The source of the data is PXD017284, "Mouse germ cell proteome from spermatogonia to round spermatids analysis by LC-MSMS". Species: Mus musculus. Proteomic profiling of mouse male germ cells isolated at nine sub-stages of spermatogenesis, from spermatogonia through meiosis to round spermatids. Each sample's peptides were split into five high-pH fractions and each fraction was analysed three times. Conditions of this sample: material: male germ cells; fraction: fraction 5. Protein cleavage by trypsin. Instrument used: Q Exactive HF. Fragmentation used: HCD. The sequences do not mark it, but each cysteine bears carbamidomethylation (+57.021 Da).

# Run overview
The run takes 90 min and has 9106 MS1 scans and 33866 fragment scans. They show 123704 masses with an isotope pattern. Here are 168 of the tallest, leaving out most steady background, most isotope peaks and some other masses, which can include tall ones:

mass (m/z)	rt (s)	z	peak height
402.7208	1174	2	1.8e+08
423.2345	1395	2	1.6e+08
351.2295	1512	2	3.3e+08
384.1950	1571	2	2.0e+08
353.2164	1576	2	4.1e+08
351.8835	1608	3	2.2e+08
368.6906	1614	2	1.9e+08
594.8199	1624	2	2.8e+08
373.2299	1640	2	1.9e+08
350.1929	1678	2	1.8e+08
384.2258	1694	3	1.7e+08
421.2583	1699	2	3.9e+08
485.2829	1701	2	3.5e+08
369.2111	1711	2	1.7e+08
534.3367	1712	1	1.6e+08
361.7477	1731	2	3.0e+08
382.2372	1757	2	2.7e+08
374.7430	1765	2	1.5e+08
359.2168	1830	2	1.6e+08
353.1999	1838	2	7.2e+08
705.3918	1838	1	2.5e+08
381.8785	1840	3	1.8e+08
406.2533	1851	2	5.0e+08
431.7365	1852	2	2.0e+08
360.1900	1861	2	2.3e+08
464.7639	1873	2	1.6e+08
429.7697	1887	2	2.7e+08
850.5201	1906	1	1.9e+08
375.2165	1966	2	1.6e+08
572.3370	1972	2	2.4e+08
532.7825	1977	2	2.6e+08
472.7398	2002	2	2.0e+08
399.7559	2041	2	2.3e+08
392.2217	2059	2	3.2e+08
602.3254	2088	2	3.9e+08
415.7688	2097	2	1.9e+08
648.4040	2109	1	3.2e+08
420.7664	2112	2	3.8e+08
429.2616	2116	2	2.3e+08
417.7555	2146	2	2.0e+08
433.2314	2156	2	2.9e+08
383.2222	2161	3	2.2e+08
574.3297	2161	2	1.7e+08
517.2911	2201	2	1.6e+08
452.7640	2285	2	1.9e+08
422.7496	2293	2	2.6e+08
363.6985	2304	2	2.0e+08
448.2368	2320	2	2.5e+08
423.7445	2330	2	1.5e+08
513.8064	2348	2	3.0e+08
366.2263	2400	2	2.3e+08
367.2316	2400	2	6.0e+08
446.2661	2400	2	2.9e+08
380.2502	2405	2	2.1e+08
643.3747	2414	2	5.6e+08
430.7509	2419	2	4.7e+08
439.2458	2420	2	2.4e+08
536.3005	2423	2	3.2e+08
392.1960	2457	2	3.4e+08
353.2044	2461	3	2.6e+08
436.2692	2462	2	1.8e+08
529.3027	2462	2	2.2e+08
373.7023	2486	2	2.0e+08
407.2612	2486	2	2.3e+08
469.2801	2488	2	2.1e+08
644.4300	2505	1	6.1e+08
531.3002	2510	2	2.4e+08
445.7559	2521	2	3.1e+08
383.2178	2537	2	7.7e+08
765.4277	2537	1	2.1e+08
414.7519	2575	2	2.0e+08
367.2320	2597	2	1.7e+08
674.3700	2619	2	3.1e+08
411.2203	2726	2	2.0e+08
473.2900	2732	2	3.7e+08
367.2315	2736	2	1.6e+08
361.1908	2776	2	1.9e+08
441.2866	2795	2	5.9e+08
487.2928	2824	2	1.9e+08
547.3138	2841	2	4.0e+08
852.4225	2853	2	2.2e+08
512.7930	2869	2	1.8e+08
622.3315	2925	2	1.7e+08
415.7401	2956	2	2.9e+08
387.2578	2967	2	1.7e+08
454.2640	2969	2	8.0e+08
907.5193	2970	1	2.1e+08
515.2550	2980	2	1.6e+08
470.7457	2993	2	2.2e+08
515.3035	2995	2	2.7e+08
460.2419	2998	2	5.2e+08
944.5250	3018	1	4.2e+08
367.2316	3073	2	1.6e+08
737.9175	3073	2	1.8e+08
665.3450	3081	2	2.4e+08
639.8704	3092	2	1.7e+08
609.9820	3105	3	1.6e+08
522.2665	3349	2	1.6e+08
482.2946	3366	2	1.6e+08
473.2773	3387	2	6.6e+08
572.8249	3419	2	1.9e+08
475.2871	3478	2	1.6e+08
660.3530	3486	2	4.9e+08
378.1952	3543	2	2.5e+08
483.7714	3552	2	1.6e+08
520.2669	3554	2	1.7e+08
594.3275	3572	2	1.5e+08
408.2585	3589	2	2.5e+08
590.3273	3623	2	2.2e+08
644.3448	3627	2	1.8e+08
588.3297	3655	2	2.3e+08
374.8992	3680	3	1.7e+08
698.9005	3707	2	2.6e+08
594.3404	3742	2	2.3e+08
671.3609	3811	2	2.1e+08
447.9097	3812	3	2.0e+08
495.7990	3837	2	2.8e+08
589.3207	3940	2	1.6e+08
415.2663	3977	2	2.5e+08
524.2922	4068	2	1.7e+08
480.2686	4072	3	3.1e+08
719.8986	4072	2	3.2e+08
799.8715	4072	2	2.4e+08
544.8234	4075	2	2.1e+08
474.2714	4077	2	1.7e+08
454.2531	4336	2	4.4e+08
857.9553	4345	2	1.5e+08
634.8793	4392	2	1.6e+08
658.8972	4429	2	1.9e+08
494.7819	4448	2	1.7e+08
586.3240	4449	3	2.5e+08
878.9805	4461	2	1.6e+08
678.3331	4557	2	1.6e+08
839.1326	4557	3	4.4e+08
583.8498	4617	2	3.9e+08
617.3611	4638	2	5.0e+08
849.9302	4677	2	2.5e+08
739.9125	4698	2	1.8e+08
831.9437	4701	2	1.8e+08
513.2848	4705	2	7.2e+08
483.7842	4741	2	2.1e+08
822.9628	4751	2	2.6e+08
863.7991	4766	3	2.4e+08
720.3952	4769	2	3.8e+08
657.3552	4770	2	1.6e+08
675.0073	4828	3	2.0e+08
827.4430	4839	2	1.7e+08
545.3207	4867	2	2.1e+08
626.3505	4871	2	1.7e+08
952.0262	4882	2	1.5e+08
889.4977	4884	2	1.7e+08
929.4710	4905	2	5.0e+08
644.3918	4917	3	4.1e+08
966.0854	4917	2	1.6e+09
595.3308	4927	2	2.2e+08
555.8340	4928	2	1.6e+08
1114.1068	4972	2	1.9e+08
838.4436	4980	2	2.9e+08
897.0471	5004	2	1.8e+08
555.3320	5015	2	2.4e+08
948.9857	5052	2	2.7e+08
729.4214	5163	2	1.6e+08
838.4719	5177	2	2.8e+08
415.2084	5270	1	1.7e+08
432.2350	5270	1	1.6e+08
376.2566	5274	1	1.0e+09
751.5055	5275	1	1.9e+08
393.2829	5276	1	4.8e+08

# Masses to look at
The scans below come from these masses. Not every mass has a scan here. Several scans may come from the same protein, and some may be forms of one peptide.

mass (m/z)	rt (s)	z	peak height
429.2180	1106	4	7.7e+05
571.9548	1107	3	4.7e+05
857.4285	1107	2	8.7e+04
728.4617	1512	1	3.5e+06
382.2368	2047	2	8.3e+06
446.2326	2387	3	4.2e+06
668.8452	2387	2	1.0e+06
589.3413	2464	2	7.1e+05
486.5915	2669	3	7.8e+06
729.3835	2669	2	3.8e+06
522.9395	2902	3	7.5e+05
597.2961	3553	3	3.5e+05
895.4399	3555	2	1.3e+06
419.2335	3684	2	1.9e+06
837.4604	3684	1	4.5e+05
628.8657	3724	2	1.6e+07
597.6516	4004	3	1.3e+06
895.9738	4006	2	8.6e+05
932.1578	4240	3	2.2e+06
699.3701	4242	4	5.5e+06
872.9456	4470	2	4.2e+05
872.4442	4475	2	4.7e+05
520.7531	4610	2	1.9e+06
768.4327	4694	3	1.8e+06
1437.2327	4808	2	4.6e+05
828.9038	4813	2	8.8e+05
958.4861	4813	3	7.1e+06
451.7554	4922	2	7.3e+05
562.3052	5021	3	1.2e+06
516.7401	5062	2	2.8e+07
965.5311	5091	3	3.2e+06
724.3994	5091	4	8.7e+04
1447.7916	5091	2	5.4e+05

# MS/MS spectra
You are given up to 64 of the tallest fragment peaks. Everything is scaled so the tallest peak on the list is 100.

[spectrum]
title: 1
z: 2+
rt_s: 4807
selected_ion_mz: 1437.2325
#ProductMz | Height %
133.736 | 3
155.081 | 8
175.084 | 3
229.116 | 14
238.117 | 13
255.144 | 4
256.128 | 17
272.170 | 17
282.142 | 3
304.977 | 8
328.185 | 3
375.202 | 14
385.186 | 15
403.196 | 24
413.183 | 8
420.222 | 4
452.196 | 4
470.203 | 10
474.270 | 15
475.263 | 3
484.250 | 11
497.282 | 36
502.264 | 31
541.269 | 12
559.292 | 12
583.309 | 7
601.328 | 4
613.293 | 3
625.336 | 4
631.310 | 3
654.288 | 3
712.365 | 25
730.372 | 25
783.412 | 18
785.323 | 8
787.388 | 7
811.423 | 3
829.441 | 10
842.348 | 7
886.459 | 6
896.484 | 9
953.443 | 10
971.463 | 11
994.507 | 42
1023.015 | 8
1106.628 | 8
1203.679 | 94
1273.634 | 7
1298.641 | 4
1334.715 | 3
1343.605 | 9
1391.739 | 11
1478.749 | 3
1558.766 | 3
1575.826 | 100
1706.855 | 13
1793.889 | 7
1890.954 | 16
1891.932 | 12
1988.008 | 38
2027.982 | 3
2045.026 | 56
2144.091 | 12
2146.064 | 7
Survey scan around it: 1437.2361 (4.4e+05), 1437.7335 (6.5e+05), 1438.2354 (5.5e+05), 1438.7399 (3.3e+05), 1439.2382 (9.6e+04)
Labelled peaks:
mz,ion
155.081,internal PG
229.116,b2
238.117,internal PGT-H2O
255.144,y2-NH3
256.128,internal PGT
272.170,y2
282.142,internal PPS
328.185,b3
403.196,internal PGTF
413.183,internal PPSM
470.203,internal PSGMP
497.282,y4
502.264,internal PGTFV
583.309,b6
625.336,y5
712.365,y6
730.372,b7
783.412,y7
811.423,b8-H2O
829.441,b8
886.459,b9
896.484,y8
994.507,y19^2+
1023.015,y20^2+
1106.628,y10
1203.679,y11
1273.634,y25^2+
1298.641,b13
1334.715,y12
1391.739,y13
1478.749,y14
1575.826,y15
1706.855,y16
1793.889,y17
1890.954,y18
1988.008,y19
2027.982,y20-NH3
2045.026,y20
2144.091,y21
Match: VEVPGTFVGPPSMPSGMPPLLASQPQPR - 99%

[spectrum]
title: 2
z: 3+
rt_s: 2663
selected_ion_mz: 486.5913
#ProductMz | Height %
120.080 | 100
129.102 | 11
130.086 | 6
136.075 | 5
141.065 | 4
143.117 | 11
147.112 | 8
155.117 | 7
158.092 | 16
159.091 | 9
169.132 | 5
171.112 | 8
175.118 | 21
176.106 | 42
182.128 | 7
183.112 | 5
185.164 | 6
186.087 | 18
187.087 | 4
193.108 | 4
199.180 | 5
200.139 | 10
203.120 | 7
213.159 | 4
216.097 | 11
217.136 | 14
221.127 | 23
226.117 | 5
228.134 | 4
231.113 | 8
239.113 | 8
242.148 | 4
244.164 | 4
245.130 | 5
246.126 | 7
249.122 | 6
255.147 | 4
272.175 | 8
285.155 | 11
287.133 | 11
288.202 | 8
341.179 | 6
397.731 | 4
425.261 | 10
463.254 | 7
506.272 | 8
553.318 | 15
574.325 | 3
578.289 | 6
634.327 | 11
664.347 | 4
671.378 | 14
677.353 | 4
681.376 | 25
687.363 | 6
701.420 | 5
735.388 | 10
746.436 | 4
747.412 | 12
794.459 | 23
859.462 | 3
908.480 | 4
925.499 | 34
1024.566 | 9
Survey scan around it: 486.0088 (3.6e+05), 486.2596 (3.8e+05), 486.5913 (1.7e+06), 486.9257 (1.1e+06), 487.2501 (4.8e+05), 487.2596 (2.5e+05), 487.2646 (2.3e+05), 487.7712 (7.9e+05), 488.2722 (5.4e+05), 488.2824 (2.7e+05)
Labelled peaks:
mz,ion
120.080,imm. F
143.117,internal AV-CO
158.092,y1-NH3
171.112,internal AV
175.118,y1
186.087,internal NA
216.097,internal TN
217.136,internal ML-CO
221.127,a2
231.113,b2-H2O
242.148,internal LQ
245.130,internal ML
249.122,b2
285.155,internal NAV
287.133,internal TNA
288.202,y2
397.731,y6^2+
425.261,y3
463.254,y7^2+
553.318,y4
664.347,y5-NH3
681.376,y5
794.459,y6
908.480,y7-NH3
925.499,y7
1024.566,y8
Match: FTNAVMLQQHIR - 99%

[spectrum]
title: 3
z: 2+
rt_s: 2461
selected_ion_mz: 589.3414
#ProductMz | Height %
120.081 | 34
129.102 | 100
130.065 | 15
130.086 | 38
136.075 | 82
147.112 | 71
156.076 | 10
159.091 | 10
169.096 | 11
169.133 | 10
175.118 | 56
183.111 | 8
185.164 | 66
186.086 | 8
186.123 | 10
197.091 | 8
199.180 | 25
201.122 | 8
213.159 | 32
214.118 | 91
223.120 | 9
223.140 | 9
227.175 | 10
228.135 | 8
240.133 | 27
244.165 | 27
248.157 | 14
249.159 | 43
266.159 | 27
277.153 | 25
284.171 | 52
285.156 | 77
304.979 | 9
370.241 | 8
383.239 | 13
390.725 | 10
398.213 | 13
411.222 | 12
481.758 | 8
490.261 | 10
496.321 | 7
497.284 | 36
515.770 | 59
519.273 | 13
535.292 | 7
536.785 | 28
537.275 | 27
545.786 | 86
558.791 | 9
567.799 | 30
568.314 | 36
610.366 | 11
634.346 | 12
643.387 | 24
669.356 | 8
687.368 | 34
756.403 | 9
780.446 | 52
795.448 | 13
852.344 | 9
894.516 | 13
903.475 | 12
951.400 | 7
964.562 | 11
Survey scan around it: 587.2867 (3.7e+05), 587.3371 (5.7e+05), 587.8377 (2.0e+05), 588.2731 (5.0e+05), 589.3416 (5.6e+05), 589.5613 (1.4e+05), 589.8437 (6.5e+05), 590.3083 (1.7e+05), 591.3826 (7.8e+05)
Labelled peaks:
mz,ion
120.081,imm. F
129.102,y1-H2O
130.086,y1-NH3
147.112,y1
186.123,a2
197.091,b2-NH3
214.118,b2
266.159,y2-H2O
284.171,y2
285.156,b3
383.239,y3
390.725,y6^2+
496.321,y4
497.284,internal HFLV
535.292,b5
643.387,y5
780.446,y6
795.448,b7
894.516,b8
964.562,y8
Match: VNAIHFLVHK - 99%

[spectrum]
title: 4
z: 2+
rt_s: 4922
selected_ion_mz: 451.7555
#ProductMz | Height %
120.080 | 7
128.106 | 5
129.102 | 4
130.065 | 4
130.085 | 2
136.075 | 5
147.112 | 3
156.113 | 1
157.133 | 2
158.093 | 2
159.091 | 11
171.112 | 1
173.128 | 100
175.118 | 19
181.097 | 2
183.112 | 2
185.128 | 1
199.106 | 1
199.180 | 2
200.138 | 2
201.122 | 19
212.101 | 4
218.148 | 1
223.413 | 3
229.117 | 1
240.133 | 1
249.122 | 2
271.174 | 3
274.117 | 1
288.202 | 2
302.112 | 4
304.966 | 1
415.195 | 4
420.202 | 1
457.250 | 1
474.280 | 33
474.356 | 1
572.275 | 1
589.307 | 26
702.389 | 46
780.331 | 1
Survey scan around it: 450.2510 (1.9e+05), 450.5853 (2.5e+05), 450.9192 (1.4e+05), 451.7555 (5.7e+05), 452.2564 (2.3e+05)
Labelled peaks:
mz,ion
158.093,y1-NH3
159.091,imm. W
173.128,a2
175.118,y1
183.112,b2-H2O
201.122,b2
229.117,internal LD
271.174,y2-NH3
274.117,internal DW-CO
288.202,y2
302.112,internal DW
415.195,internal LDW
457.250,y3-NH3
474.280,y3
572.275,y4-NH3
589.307,y4
702.389,y5
Match: SLLDWLR - 99%

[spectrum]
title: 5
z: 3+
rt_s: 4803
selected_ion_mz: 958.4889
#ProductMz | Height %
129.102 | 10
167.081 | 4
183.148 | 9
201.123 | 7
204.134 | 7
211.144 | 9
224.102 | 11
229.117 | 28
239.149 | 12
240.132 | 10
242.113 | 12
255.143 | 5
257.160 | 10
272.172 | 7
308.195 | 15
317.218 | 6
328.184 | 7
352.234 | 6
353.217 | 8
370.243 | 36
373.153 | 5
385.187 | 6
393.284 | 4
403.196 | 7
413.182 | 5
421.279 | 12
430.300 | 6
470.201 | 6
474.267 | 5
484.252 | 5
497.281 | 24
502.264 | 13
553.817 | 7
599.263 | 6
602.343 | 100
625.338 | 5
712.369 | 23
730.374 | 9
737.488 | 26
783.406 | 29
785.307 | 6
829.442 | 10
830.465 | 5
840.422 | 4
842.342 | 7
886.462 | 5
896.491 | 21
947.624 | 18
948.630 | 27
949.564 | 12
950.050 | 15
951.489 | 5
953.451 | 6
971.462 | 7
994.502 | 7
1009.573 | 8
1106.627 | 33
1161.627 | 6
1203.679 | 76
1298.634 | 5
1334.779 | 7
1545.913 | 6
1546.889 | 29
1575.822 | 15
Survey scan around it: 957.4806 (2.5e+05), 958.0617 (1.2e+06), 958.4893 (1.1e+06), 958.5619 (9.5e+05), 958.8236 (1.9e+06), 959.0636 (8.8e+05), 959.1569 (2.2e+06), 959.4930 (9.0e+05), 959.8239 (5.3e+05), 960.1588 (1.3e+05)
Same neutral mass as scan 1, in a different charge state and at about the same time. Shared peaks include scan 1's y5, y6, y7, y8, y10, y11, y15 and y19^2+.
Labelled peaks:
mz,ion
183.148,internal PL-CO
201.123,a2
211.144,internal PL
224.102,internal PSG-H2O
229.117,b2
242.113,internal PSG
255.143,y2-NH3
272.172,y2
308.195,internal PPL
328.184,b3
373.153,internal MPSG
403.196,internal PGTF
413.182,internal PPSM
421.279,internal PPLL
470.201,internal PSGMP
497.281,y4
502.264,internal PGTFV
553.817,y10^2+
602.343,y11^2+
625.338,y5
712.369,y6
730.374,b7
783.406,y7
829.442,b8
886.462,b9
896.491,y8
994.502,y19^2+
1009.573,y9
1106.627,y10
1203.679,y11
1298.634,b13
1575.822,y15
Match: VEVPGTFVGPPSMPSGMPPLLASQPQPR - 99%

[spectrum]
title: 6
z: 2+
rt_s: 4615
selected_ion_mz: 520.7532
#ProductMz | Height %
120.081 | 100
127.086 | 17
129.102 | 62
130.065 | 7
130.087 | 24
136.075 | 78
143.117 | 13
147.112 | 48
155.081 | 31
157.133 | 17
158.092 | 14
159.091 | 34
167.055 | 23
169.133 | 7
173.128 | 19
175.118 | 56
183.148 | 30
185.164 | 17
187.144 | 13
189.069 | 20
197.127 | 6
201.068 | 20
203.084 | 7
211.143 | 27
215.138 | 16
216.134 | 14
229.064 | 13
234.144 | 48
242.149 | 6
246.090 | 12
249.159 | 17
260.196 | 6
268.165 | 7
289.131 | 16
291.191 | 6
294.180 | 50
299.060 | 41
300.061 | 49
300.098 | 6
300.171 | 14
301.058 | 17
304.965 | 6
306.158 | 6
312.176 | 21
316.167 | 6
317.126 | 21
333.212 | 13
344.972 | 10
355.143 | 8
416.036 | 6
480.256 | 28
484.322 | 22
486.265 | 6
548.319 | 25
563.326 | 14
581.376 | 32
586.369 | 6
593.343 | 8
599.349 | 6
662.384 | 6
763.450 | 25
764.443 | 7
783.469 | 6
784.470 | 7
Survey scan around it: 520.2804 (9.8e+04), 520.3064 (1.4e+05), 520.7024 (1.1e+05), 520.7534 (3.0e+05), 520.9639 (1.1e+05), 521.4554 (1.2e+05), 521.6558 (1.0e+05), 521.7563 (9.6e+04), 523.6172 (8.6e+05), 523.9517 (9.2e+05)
Labelled peaks:
mz,ion
120.081,imm. F
129.102,y1-H2O
130.087,y1-NH3
147.112,y1
159.091,imm. W
229.064,b2-NH3
246.090,b2
289.131,a3
294.180,y2
300.098,b3-NH3
316.167,internal AML
317.126,b3
480.256,y3
593.343,y4
Match: MNAMLWFK - 99%

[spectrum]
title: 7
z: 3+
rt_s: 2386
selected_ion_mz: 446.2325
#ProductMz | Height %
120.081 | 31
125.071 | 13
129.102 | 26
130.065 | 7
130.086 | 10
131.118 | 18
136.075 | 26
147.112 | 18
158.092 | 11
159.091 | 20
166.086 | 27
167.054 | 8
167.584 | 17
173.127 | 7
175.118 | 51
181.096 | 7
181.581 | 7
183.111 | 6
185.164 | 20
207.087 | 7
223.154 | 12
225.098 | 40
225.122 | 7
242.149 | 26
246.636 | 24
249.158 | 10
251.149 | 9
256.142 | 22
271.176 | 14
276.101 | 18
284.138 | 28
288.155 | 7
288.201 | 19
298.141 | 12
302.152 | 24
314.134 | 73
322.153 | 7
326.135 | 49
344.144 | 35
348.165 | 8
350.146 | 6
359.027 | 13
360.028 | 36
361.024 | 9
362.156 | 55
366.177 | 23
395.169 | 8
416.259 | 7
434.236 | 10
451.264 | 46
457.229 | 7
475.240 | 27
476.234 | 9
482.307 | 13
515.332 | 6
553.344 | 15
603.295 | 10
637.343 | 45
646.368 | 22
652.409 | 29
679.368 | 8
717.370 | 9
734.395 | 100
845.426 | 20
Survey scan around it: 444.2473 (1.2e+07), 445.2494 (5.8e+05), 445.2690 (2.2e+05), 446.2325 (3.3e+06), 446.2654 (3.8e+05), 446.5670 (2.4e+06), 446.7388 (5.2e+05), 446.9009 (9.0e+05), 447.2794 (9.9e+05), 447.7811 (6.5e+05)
Labelled peaks:
mz,ion
136.075,imm. Y
158.092,y1-NH3
159.091,imm. W
175.118,y1
181.581,b3^2+
207.087,b2-H2O
223.154,internal HI-CO
225.098,b2
242.149,internal IQ
251.149,internal HI
256.142,internal PW-CO
271.176,y2-NH3
284.138,internal PW
288.201,y2
302.152,b5^2+
322.153,internal WY-CO
344.144,b3-H2O
350.146,internal WY
362.156,b3
434.236,y3-NH3
451.264,y3
457.229,b4-H2O
475.240,b4
603.295,b5
637.343,y4
717.370,y5-NH3
734.395,y5
845.426,y6-NH3
Match: HSHIQPWYLR - 99%

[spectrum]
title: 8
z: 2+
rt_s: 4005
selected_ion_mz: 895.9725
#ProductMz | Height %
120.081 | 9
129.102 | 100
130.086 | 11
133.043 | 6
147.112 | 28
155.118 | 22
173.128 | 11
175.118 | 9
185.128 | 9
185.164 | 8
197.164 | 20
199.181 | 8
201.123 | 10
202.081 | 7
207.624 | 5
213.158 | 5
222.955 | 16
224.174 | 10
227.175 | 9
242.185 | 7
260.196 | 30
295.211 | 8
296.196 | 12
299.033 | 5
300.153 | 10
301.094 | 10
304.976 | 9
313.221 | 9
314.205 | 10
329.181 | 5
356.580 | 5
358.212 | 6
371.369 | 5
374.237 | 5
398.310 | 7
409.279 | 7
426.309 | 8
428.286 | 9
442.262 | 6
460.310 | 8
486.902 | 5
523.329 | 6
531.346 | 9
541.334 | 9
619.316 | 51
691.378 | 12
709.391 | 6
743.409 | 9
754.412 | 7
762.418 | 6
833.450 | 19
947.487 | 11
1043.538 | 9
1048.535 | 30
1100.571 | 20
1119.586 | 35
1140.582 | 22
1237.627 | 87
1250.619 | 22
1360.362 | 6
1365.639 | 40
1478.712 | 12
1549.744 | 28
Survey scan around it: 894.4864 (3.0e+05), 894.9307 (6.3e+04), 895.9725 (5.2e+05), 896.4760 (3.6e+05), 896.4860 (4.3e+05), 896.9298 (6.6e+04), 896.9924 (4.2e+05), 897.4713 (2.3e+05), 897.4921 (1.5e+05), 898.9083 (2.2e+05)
Labelled peaks:
mz,ion
129.102,y1-H2O
130.086,y1-NH3
133.043,imm. C(cam)
147.112,y1
173.128,internal SL-CO
185.128,internal LA
199.181,internal LL-CO
201.123,internal SL
224.174,b2-H2O
227.175,internal LL
242.185,b2
260.196,y2
295.211,b3-H2O
296.196,b3-NH3
300.153,internal ALD
313.221,b3
314.205,internal SLL
398.310,a4
409.279,b4-NH3
426.309,b4
460.310,y4
523.329,b5-H2O
531.346,y5
541.334,b5
691.378,y6
743.409,b7
762.418,y7
833.450,y8
947.487,y9
1048.535,y10
1100.571,b11
1119.586,y11
1250.619,y12
1365.639,y13
1478.712,y14
1549.744,y15
Match: KLALDMATNAACASLLK - 99%

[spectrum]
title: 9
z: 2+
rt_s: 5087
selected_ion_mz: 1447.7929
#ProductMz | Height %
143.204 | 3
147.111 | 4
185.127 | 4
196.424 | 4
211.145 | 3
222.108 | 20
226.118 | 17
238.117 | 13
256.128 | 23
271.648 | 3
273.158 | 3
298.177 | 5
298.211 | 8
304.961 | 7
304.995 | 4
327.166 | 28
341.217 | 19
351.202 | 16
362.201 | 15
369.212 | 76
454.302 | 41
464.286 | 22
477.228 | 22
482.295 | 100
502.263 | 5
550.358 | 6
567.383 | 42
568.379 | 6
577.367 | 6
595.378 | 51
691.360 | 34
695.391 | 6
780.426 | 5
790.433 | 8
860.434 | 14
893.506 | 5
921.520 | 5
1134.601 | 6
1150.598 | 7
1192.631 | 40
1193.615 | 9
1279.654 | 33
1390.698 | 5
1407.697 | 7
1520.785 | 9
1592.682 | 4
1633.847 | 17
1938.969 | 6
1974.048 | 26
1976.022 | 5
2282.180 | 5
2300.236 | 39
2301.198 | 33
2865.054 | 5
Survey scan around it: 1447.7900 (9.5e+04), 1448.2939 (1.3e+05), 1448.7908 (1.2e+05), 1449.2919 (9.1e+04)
Labelled peaks:
mz,ion
147.111,y1
185.127,internal AL
211.145,b2
226.118,internal PQ
238.117,internal PSA-H2O
256.128,internal PSA
298.177,b3
298.211,internal ALL
327.166,internal PQT
341.217,a4
351.202,b4-H2O
362.201,y3
369.212,b4
454.302,a5
464.286,b5-H2O
477.228,y4
482.295,b5
502.263,internal PFSAV
567.383,a6
577.367,b6-H2O
595.378,b6
691.360,y6
790.433,y7
1150.598,y22^2+
1192.631,y11
1279.654,y12
1390.698,y13-NH3
1407.697,y13
1520.785,y14
1633.847,y15
1974.048,y19
2282.180,y22-H2O
2300.236,y22
Match: LPSALLPQTPGSVLLQSPFSAVTLDQSK - 99%

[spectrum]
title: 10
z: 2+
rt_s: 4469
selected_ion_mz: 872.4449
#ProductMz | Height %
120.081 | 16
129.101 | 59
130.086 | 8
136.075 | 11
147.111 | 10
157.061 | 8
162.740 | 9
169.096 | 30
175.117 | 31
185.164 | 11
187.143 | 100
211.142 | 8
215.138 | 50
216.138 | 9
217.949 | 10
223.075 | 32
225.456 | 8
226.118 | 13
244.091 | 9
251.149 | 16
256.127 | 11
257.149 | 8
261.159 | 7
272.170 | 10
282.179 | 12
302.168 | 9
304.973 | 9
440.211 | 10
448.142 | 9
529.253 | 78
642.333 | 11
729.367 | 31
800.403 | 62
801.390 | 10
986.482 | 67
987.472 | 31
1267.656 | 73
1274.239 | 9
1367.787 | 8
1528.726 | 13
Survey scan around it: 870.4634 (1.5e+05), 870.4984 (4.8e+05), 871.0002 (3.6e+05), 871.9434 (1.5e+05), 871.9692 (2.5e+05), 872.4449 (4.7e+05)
Labelled peaks:
mz,ion
169.096,internal PA
175.117,y1
187.143,a2
211.142,internal IP
215.138,b2
216.138,b2 13C
256.127,internal SPA
272.170,y2
282.179,internal PAL
302.168,b3
529.253,y4
642.333,y5
729.367,y6
800.403,y7
986.482,y8
1267.656,y11
Match: TLSSSPALWASIPCPR at M+1 - 99%

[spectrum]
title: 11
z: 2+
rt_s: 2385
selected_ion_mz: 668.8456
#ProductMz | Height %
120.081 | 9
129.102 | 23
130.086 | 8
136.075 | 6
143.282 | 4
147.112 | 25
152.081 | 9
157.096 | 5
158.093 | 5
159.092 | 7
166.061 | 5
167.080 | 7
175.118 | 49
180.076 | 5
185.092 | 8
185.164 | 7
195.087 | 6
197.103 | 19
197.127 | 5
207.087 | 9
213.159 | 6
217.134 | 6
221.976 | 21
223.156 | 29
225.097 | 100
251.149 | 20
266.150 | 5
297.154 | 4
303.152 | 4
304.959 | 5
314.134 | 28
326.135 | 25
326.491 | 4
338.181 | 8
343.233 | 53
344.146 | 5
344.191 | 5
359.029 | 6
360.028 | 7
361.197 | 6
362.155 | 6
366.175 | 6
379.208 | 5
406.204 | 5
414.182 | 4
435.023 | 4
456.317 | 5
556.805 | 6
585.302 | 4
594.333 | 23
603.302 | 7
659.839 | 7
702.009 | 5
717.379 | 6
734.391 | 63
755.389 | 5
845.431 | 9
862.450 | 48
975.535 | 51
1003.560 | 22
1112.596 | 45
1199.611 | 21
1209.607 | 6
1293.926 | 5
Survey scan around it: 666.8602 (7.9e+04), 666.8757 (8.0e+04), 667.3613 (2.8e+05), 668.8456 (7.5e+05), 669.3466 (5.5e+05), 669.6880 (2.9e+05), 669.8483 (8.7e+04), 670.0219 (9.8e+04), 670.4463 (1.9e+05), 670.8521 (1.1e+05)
The same neutral mass as scan 7, in a different charge state and at about the same time. Recurring here: scan 7's b2, b3, b5, y1 and y5.
Labelled peaks:
mz,ion
136.075,imm. Y
158.093,y1-NH3
159.092,imm. W
175.118,y1
197.103,a2
207.087,b2-H2O
223.156,internal HI-CO
225.097,b2
251.149,internal HI
338.181,internal SHI
344.146,b3-H2O
362.155,b3
379.208,internal HIQ
556.805,y8^2+
603.302,b5
659.839,precursor-H2O^2+
717.379,y5-NH3
734.391,y5
845.431,y6-NH3
862.450,y6
975.535,y7
1112.596,y8
1199.611,y9
Match: HSHIQPWYLR - 99%

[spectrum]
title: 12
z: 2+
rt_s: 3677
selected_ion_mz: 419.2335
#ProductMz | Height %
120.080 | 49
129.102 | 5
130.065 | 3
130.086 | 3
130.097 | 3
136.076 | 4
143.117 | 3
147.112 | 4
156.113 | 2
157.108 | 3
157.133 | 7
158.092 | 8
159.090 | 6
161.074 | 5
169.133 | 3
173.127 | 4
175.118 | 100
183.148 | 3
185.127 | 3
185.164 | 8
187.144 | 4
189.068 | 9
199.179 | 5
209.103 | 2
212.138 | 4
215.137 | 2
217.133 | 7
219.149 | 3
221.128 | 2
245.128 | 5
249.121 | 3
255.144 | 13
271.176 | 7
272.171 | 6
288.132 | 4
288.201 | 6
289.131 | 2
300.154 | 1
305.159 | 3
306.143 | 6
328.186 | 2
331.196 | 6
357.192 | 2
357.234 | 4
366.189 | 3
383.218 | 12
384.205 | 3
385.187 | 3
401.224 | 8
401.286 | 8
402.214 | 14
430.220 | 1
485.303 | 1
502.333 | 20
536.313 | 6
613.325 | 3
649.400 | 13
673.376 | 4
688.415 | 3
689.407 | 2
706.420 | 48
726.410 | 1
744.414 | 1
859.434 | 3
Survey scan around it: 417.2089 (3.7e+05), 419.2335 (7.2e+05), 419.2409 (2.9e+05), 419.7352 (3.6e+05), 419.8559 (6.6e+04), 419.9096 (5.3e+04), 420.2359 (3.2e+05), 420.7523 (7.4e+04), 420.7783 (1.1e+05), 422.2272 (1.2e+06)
Labelled peaks:
mz,ion
120.080,imm. F
157.108,y1-H2O
158.092,y1-NH3
161.074,a2
175.118,y1
187.144,internal TI-CO
189.068,b2
215.137,internal TI
221.128,internal FT-CO
249.121,internal FT
271.176,y2-NH3
288.132,internal GFT-H2O
288.201,y2
306.143,internal GFT
401.286,y3
485.303,y4-NH3
502.333,y4
649.400,y5
688.415,y6-H2O
706.420,y6
Match: MGFTILR - 99%

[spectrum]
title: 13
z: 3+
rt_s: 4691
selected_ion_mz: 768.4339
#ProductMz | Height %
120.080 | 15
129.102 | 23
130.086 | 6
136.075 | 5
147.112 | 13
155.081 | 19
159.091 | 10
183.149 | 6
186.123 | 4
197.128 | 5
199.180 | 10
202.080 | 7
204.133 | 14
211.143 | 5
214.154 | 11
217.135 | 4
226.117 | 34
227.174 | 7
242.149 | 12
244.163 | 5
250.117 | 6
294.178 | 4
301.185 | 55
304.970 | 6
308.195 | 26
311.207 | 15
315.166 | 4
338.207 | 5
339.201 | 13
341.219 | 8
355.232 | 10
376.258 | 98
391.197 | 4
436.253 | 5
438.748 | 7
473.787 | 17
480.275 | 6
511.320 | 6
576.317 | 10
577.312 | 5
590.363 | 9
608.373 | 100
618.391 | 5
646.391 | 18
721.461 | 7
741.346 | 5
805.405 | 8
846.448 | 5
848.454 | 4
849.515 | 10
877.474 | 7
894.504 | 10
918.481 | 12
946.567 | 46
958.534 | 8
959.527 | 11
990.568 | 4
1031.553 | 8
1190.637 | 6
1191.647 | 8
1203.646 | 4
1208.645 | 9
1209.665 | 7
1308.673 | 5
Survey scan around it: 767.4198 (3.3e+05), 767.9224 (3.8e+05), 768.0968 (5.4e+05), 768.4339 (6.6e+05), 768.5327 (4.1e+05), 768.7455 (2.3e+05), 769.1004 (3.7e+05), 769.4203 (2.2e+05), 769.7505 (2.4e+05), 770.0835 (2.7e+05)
Labelled peaks: -
Match: unidentified

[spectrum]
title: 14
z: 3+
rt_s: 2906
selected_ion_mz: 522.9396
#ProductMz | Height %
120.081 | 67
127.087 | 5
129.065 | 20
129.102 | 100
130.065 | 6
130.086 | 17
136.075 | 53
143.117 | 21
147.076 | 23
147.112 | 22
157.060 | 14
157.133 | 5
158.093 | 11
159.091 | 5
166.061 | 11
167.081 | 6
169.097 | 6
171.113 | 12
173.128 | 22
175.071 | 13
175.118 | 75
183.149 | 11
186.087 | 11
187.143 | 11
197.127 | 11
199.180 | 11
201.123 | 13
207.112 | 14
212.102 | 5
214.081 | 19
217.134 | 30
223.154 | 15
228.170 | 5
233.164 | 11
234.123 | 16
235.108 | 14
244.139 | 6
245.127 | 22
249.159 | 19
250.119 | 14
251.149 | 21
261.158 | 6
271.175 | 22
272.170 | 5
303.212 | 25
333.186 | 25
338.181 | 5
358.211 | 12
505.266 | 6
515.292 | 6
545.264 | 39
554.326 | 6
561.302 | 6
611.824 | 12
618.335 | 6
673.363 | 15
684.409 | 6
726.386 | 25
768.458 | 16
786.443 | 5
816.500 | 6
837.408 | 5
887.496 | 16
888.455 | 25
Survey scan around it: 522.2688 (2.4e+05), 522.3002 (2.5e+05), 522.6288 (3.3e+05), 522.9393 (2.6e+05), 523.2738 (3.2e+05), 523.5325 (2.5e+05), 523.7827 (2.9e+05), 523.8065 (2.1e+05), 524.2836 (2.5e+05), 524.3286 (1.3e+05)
Labelled peaks:
mz,ion
120.081,imm. F
147.076,a2
157.060,b2-H2O
158.093,y1-NH3
175.071,b2
175.118,y1
214.081,b3-H2O
333.186,y3
545.264,y5
561.302,y10^2+
611.824,y11^2+
673.363,y6
786.443,y7
887.496,y8
Match: SSGLTSFTLKPDGTR - 99%

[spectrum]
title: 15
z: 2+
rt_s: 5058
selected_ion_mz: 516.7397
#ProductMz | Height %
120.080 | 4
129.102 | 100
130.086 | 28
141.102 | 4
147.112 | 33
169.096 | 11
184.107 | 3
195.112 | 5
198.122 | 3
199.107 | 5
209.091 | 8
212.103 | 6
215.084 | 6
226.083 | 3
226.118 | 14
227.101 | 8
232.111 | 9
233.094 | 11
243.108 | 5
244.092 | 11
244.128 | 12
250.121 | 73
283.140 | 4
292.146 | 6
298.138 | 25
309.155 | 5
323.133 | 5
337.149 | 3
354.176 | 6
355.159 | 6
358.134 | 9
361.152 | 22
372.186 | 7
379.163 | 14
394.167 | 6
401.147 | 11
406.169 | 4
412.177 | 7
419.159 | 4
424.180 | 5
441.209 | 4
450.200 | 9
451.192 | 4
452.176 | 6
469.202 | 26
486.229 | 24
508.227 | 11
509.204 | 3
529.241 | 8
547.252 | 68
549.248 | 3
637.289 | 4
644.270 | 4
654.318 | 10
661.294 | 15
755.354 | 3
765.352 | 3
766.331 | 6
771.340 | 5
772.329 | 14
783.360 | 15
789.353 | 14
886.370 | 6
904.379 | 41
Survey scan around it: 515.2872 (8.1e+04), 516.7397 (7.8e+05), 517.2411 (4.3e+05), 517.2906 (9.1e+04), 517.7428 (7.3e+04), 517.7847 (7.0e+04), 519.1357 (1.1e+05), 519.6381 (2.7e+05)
Labelled peaks: -
Match: not identified

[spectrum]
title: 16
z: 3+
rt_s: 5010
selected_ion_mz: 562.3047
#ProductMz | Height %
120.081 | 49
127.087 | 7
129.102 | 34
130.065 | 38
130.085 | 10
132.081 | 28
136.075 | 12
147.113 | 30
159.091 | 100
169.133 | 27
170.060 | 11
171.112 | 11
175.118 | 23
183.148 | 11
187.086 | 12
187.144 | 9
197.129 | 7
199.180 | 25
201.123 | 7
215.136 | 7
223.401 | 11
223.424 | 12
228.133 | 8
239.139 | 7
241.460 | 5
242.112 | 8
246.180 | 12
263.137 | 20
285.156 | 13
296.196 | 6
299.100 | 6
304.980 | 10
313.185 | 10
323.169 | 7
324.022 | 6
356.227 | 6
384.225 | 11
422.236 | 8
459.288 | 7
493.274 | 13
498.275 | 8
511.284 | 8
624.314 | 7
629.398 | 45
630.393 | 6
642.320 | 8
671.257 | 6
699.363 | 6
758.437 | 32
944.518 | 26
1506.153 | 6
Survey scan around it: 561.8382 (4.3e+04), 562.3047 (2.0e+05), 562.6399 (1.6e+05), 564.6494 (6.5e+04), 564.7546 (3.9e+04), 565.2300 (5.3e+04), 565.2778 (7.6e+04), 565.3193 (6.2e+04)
Labelled peaks: -
Match: not identified

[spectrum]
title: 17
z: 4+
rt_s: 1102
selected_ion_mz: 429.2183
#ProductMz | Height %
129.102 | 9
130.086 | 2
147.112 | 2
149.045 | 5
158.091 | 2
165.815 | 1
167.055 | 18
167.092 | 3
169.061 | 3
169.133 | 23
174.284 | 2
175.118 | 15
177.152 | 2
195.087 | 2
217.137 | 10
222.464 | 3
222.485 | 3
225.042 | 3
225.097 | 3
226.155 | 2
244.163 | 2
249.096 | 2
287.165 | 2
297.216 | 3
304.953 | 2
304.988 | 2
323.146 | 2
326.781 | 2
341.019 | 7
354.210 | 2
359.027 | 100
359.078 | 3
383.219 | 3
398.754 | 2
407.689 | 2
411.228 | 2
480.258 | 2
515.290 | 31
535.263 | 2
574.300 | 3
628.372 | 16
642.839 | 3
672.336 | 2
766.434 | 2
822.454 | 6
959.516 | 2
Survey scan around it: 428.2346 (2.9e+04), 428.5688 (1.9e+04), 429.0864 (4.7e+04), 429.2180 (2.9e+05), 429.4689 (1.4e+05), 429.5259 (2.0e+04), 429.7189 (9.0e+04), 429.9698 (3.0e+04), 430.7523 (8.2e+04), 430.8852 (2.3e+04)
Labelled peaks:
mz,ion
158.091,y1-NH3
175.118,y1
217.137,a2
323.146,internal GQH
354.210,y3-NH3
383.219,y7^2+
411.228,y4-NH3
480.258,y9^2+
515.290,y5
574.300,y11^2+
628.372,y6
822.454,y8
959.516,y9
Match: IMGQHSTHGHISGPVR - 99%

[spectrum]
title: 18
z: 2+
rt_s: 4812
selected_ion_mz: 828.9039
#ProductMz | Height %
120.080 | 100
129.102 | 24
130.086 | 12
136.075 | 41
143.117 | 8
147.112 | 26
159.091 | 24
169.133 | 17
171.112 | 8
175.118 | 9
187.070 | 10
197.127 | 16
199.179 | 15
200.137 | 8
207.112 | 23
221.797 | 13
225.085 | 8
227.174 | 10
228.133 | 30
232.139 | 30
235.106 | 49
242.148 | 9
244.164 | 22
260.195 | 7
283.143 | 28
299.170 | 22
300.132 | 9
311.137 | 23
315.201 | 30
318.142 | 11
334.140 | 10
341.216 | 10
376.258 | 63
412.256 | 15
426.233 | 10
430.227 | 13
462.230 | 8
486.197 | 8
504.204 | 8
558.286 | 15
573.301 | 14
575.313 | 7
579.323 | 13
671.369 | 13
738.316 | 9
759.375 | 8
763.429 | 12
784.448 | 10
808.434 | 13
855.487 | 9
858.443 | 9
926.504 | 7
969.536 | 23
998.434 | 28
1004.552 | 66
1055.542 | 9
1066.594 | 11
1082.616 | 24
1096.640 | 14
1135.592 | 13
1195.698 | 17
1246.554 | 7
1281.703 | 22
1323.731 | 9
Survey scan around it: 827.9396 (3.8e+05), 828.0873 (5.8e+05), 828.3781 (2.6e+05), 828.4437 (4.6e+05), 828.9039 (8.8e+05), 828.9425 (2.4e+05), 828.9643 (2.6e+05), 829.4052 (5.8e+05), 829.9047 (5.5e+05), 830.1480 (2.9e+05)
Labelled peaks:
mz,ion
120.080,imm. F
129.102,y1-H2O
130.086,y1-NH3
147.112,y1
159.091,imm. W
187.070,b2
334.140,b3
426.233,internal PVTQ
504.204,b5-H2O
573.301,internal PVTQF
579.323,y4
759.375,internal PVTQFW
808.434,y6
1004.552,y8
1135.592,y9
Match: ADFSTMPVTQFWVK - 99%

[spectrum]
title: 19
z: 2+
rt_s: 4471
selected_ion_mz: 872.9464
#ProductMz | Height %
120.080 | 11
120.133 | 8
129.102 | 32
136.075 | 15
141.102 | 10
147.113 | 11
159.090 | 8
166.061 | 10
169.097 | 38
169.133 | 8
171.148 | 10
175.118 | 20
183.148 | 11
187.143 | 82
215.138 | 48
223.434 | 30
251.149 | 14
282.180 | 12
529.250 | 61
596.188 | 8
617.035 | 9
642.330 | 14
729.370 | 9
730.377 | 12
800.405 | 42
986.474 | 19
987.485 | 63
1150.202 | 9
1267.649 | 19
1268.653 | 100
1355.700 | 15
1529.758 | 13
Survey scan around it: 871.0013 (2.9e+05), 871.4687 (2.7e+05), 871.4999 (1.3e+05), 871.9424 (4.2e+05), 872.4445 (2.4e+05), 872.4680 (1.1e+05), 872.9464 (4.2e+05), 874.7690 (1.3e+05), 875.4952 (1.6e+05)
Labelled peaks:
mz,ion
141.102,internal PA-CO
159.090,imm. W
169.097,internal PA
175.118,y1
187.143,a2
215.138,b2
282.180,internal PAL
529.250,y4
642.330,y5
729.370,y6
730.377,y6 13C
800.405,y7
986.474,y8
987.485,y8 13C
1267.649,y11
1268.653,y11 13C
Match: TLSSSPALWASIPCPR at M+2 - 99%

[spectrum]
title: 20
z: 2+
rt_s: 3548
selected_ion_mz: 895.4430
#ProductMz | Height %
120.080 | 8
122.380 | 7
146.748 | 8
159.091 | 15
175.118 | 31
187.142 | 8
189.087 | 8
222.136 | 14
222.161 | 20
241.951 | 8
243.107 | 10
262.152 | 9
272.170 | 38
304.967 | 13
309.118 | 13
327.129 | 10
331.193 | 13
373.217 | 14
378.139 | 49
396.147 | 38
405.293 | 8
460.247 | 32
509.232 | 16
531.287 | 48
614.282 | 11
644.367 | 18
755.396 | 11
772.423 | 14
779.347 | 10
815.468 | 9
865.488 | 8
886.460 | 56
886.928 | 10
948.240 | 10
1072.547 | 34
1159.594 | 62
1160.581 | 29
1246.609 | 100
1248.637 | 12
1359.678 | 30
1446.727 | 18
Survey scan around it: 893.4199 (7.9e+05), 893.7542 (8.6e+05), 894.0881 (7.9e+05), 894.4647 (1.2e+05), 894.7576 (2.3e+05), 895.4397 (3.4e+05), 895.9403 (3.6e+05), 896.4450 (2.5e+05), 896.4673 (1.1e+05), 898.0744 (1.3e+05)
Labelled peaks:
mz,ion
159.091,imm. W
175.118,y1
189.087,internal TS
243.107,b3
272.170,y2
327.129,b4-NH3
373.217,y3
460.247,y4
531.287,y5
614.282,b7-NH3
644.367,y6
755.396,y7-NH3
772.423,y7
886.460,y8
886.928,precursor-NH3^2+
1072.547,y9
1159.594,y10
1246.609,y11
1359.678,y12
1446.727,y13
Match: QGGTSLSSWNQLASTPR - 99%

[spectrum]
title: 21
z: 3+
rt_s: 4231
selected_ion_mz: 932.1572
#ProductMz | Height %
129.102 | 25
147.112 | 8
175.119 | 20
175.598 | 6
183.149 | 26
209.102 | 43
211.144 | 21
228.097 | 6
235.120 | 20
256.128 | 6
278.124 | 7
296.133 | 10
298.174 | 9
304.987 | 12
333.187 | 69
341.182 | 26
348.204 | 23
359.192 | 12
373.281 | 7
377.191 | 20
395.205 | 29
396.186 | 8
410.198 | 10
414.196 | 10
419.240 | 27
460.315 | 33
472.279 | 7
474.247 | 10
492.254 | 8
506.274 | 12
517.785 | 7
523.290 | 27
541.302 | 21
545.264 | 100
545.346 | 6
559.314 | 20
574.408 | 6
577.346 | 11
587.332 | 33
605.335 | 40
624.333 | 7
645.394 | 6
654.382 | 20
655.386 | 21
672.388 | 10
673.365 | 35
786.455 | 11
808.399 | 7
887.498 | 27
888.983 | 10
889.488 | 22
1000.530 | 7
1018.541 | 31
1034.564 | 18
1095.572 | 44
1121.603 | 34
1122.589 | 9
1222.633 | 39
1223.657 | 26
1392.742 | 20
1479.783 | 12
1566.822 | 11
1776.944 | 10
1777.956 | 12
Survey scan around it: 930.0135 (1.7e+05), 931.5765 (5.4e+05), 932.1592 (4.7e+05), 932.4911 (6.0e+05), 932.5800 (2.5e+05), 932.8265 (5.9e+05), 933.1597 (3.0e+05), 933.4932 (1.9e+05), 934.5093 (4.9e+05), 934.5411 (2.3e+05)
Against scan 14, the neutral mass is about 1227.65 Da heavier. Recurring here: that scan's y1, y3, y5, y6, y7 and y8.
Labelled peaks:
mz,ion
175.119,y1
183.149,a2
209.102,internal HA
211.144,b2
235.120,internal PH
256.128,internal PSA
278.124,internal HAS-H2O
296.133,internal HAS
298.174,internal SPL
333.187,y3
341.182,internal KPD
348.204,b3
359.192,internal SGLT
395.205,internal HASV
414.196,internal PSAAS
419.240,b4
492.254,internal PHASV
506.274,b5
517.785,y9^2+
545.264,y5
577.346,a6
587.332,b6-H2O
605.335,b6
673.365,y6
786.455,y7
887.498,y8
888.983,y17^2+
889.488,y17^2+ 13C
1000.530,b11-H2O
1018.541,b11
1034.564,y9
1095.572,y22^2+
1121.603,y10
1222.633,y11
1392.742,y13
1479.783,y14
1566.822,y15
1776.944,y17
1777.956,y17 13C
Match: LPHASVPSAASPLSSGLTSFTLKPDGTR - 99%

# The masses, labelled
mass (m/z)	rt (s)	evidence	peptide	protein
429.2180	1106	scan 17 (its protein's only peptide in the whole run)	IMGQHSTHGHISGPVR	Tex16 (rests on one peptide)
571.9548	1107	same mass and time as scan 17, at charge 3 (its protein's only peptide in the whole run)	IMGQHSTHGHISGPVR	Tex16 (rests on one peptide)
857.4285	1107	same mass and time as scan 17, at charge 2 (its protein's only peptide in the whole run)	IMGQHSTHGHISGPVR	Tex16 (rests on one peptide)
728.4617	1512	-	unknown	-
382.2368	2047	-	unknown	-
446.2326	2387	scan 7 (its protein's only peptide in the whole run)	HSHIQPWYLR	Ptges2 (rests on one peptide)
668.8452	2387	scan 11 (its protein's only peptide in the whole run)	HSHIQPWYLR	Ptges2 (rests on one peptide)
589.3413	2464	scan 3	VNAIHFLVHK	Arhgap10
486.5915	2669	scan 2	FTNAVMLQQHIR	Sall4
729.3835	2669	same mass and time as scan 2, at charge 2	FTNAVMLQQHIR	Sall4
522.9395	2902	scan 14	SSGLTSFTLKPDGTR	Sall4
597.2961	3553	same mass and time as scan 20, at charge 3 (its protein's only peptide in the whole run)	QGGTSLSSWNQLASTPR	Cep68 (rests on one peptide)
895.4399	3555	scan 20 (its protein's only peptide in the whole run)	QGGTSLSSWNQLASTPR	Cep68 (rests on one peptide)
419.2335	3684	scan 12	MGFTILR	Arhgap10
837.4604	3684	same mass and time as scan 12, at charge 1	MGFTILR	Arhgap10
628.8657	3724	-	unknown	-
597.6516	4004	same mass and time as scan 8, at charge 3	KLALDMATNAACASLLK	Ostf1
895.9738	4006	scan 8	KLALDMATNAACASLLK	Ostf1
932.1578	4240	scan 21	LPHASVPSAASPLSSGLTSFTLKPDGTR	Sall4
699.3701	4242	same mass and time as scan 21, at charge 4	LPHASVPSAASPLSSGLTSFTLKPDGTR	Sall4
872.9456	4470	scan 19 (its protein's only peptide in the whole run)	TLSSSPALWASIPCPR at M+2	Ogg1 (rests on one peptide)
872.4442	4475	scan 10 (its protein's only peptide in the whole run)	TLSSSPALWASIPCPR at M+1	Ogg1 (rests on one peptide)
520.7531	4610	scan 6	MNAMLWFK	Ralgps2
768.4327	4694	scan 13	unknown	-
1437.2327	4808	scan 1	VEVPGTFVGPPSMPSGMPPLLASQPQPR	Sall4
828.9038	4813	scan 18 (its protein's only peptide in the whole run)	ADFSTMPVTQFWVK	Zbed5 (rests on one peptide)
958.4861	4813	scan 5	VEVPGTFVGPPSMPSGMPPLLASQPQPR	Sall4
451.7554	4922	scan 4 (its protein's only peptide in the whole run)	SLLDWLR	Chd6 (rests on one peptide)
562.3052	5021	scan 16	unknown	-
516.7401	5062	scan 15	unknown	-
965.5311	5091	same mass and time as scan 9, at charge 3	LPSALLPQTPGSVLLQSPFSAVTLDQSK	Sall4
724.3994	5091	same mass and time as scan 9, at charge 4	LPSALLPQTPGSVLLQSPFSAVTLDQSK	Sall4
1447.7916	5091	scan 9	LPSALLPQTPGSVLLQSPFSAVTLDQSK	Sall4

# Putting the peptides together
- Scans 1, 2, 5, 9, 14 and 21: 5 peptides of Sal-like protein 4 (Sall4, Q8BX22). These scans cover residues 295-322, 331-358, 642-653 and 847-874 of its 1067 residues.
- Scans 3 and 12: 2 peptides of Rho GTPase-activating protein 10 (Arhgap10, Q6Y5D8). These scans cover residues 394-400 and 492-501 of its 786 residues.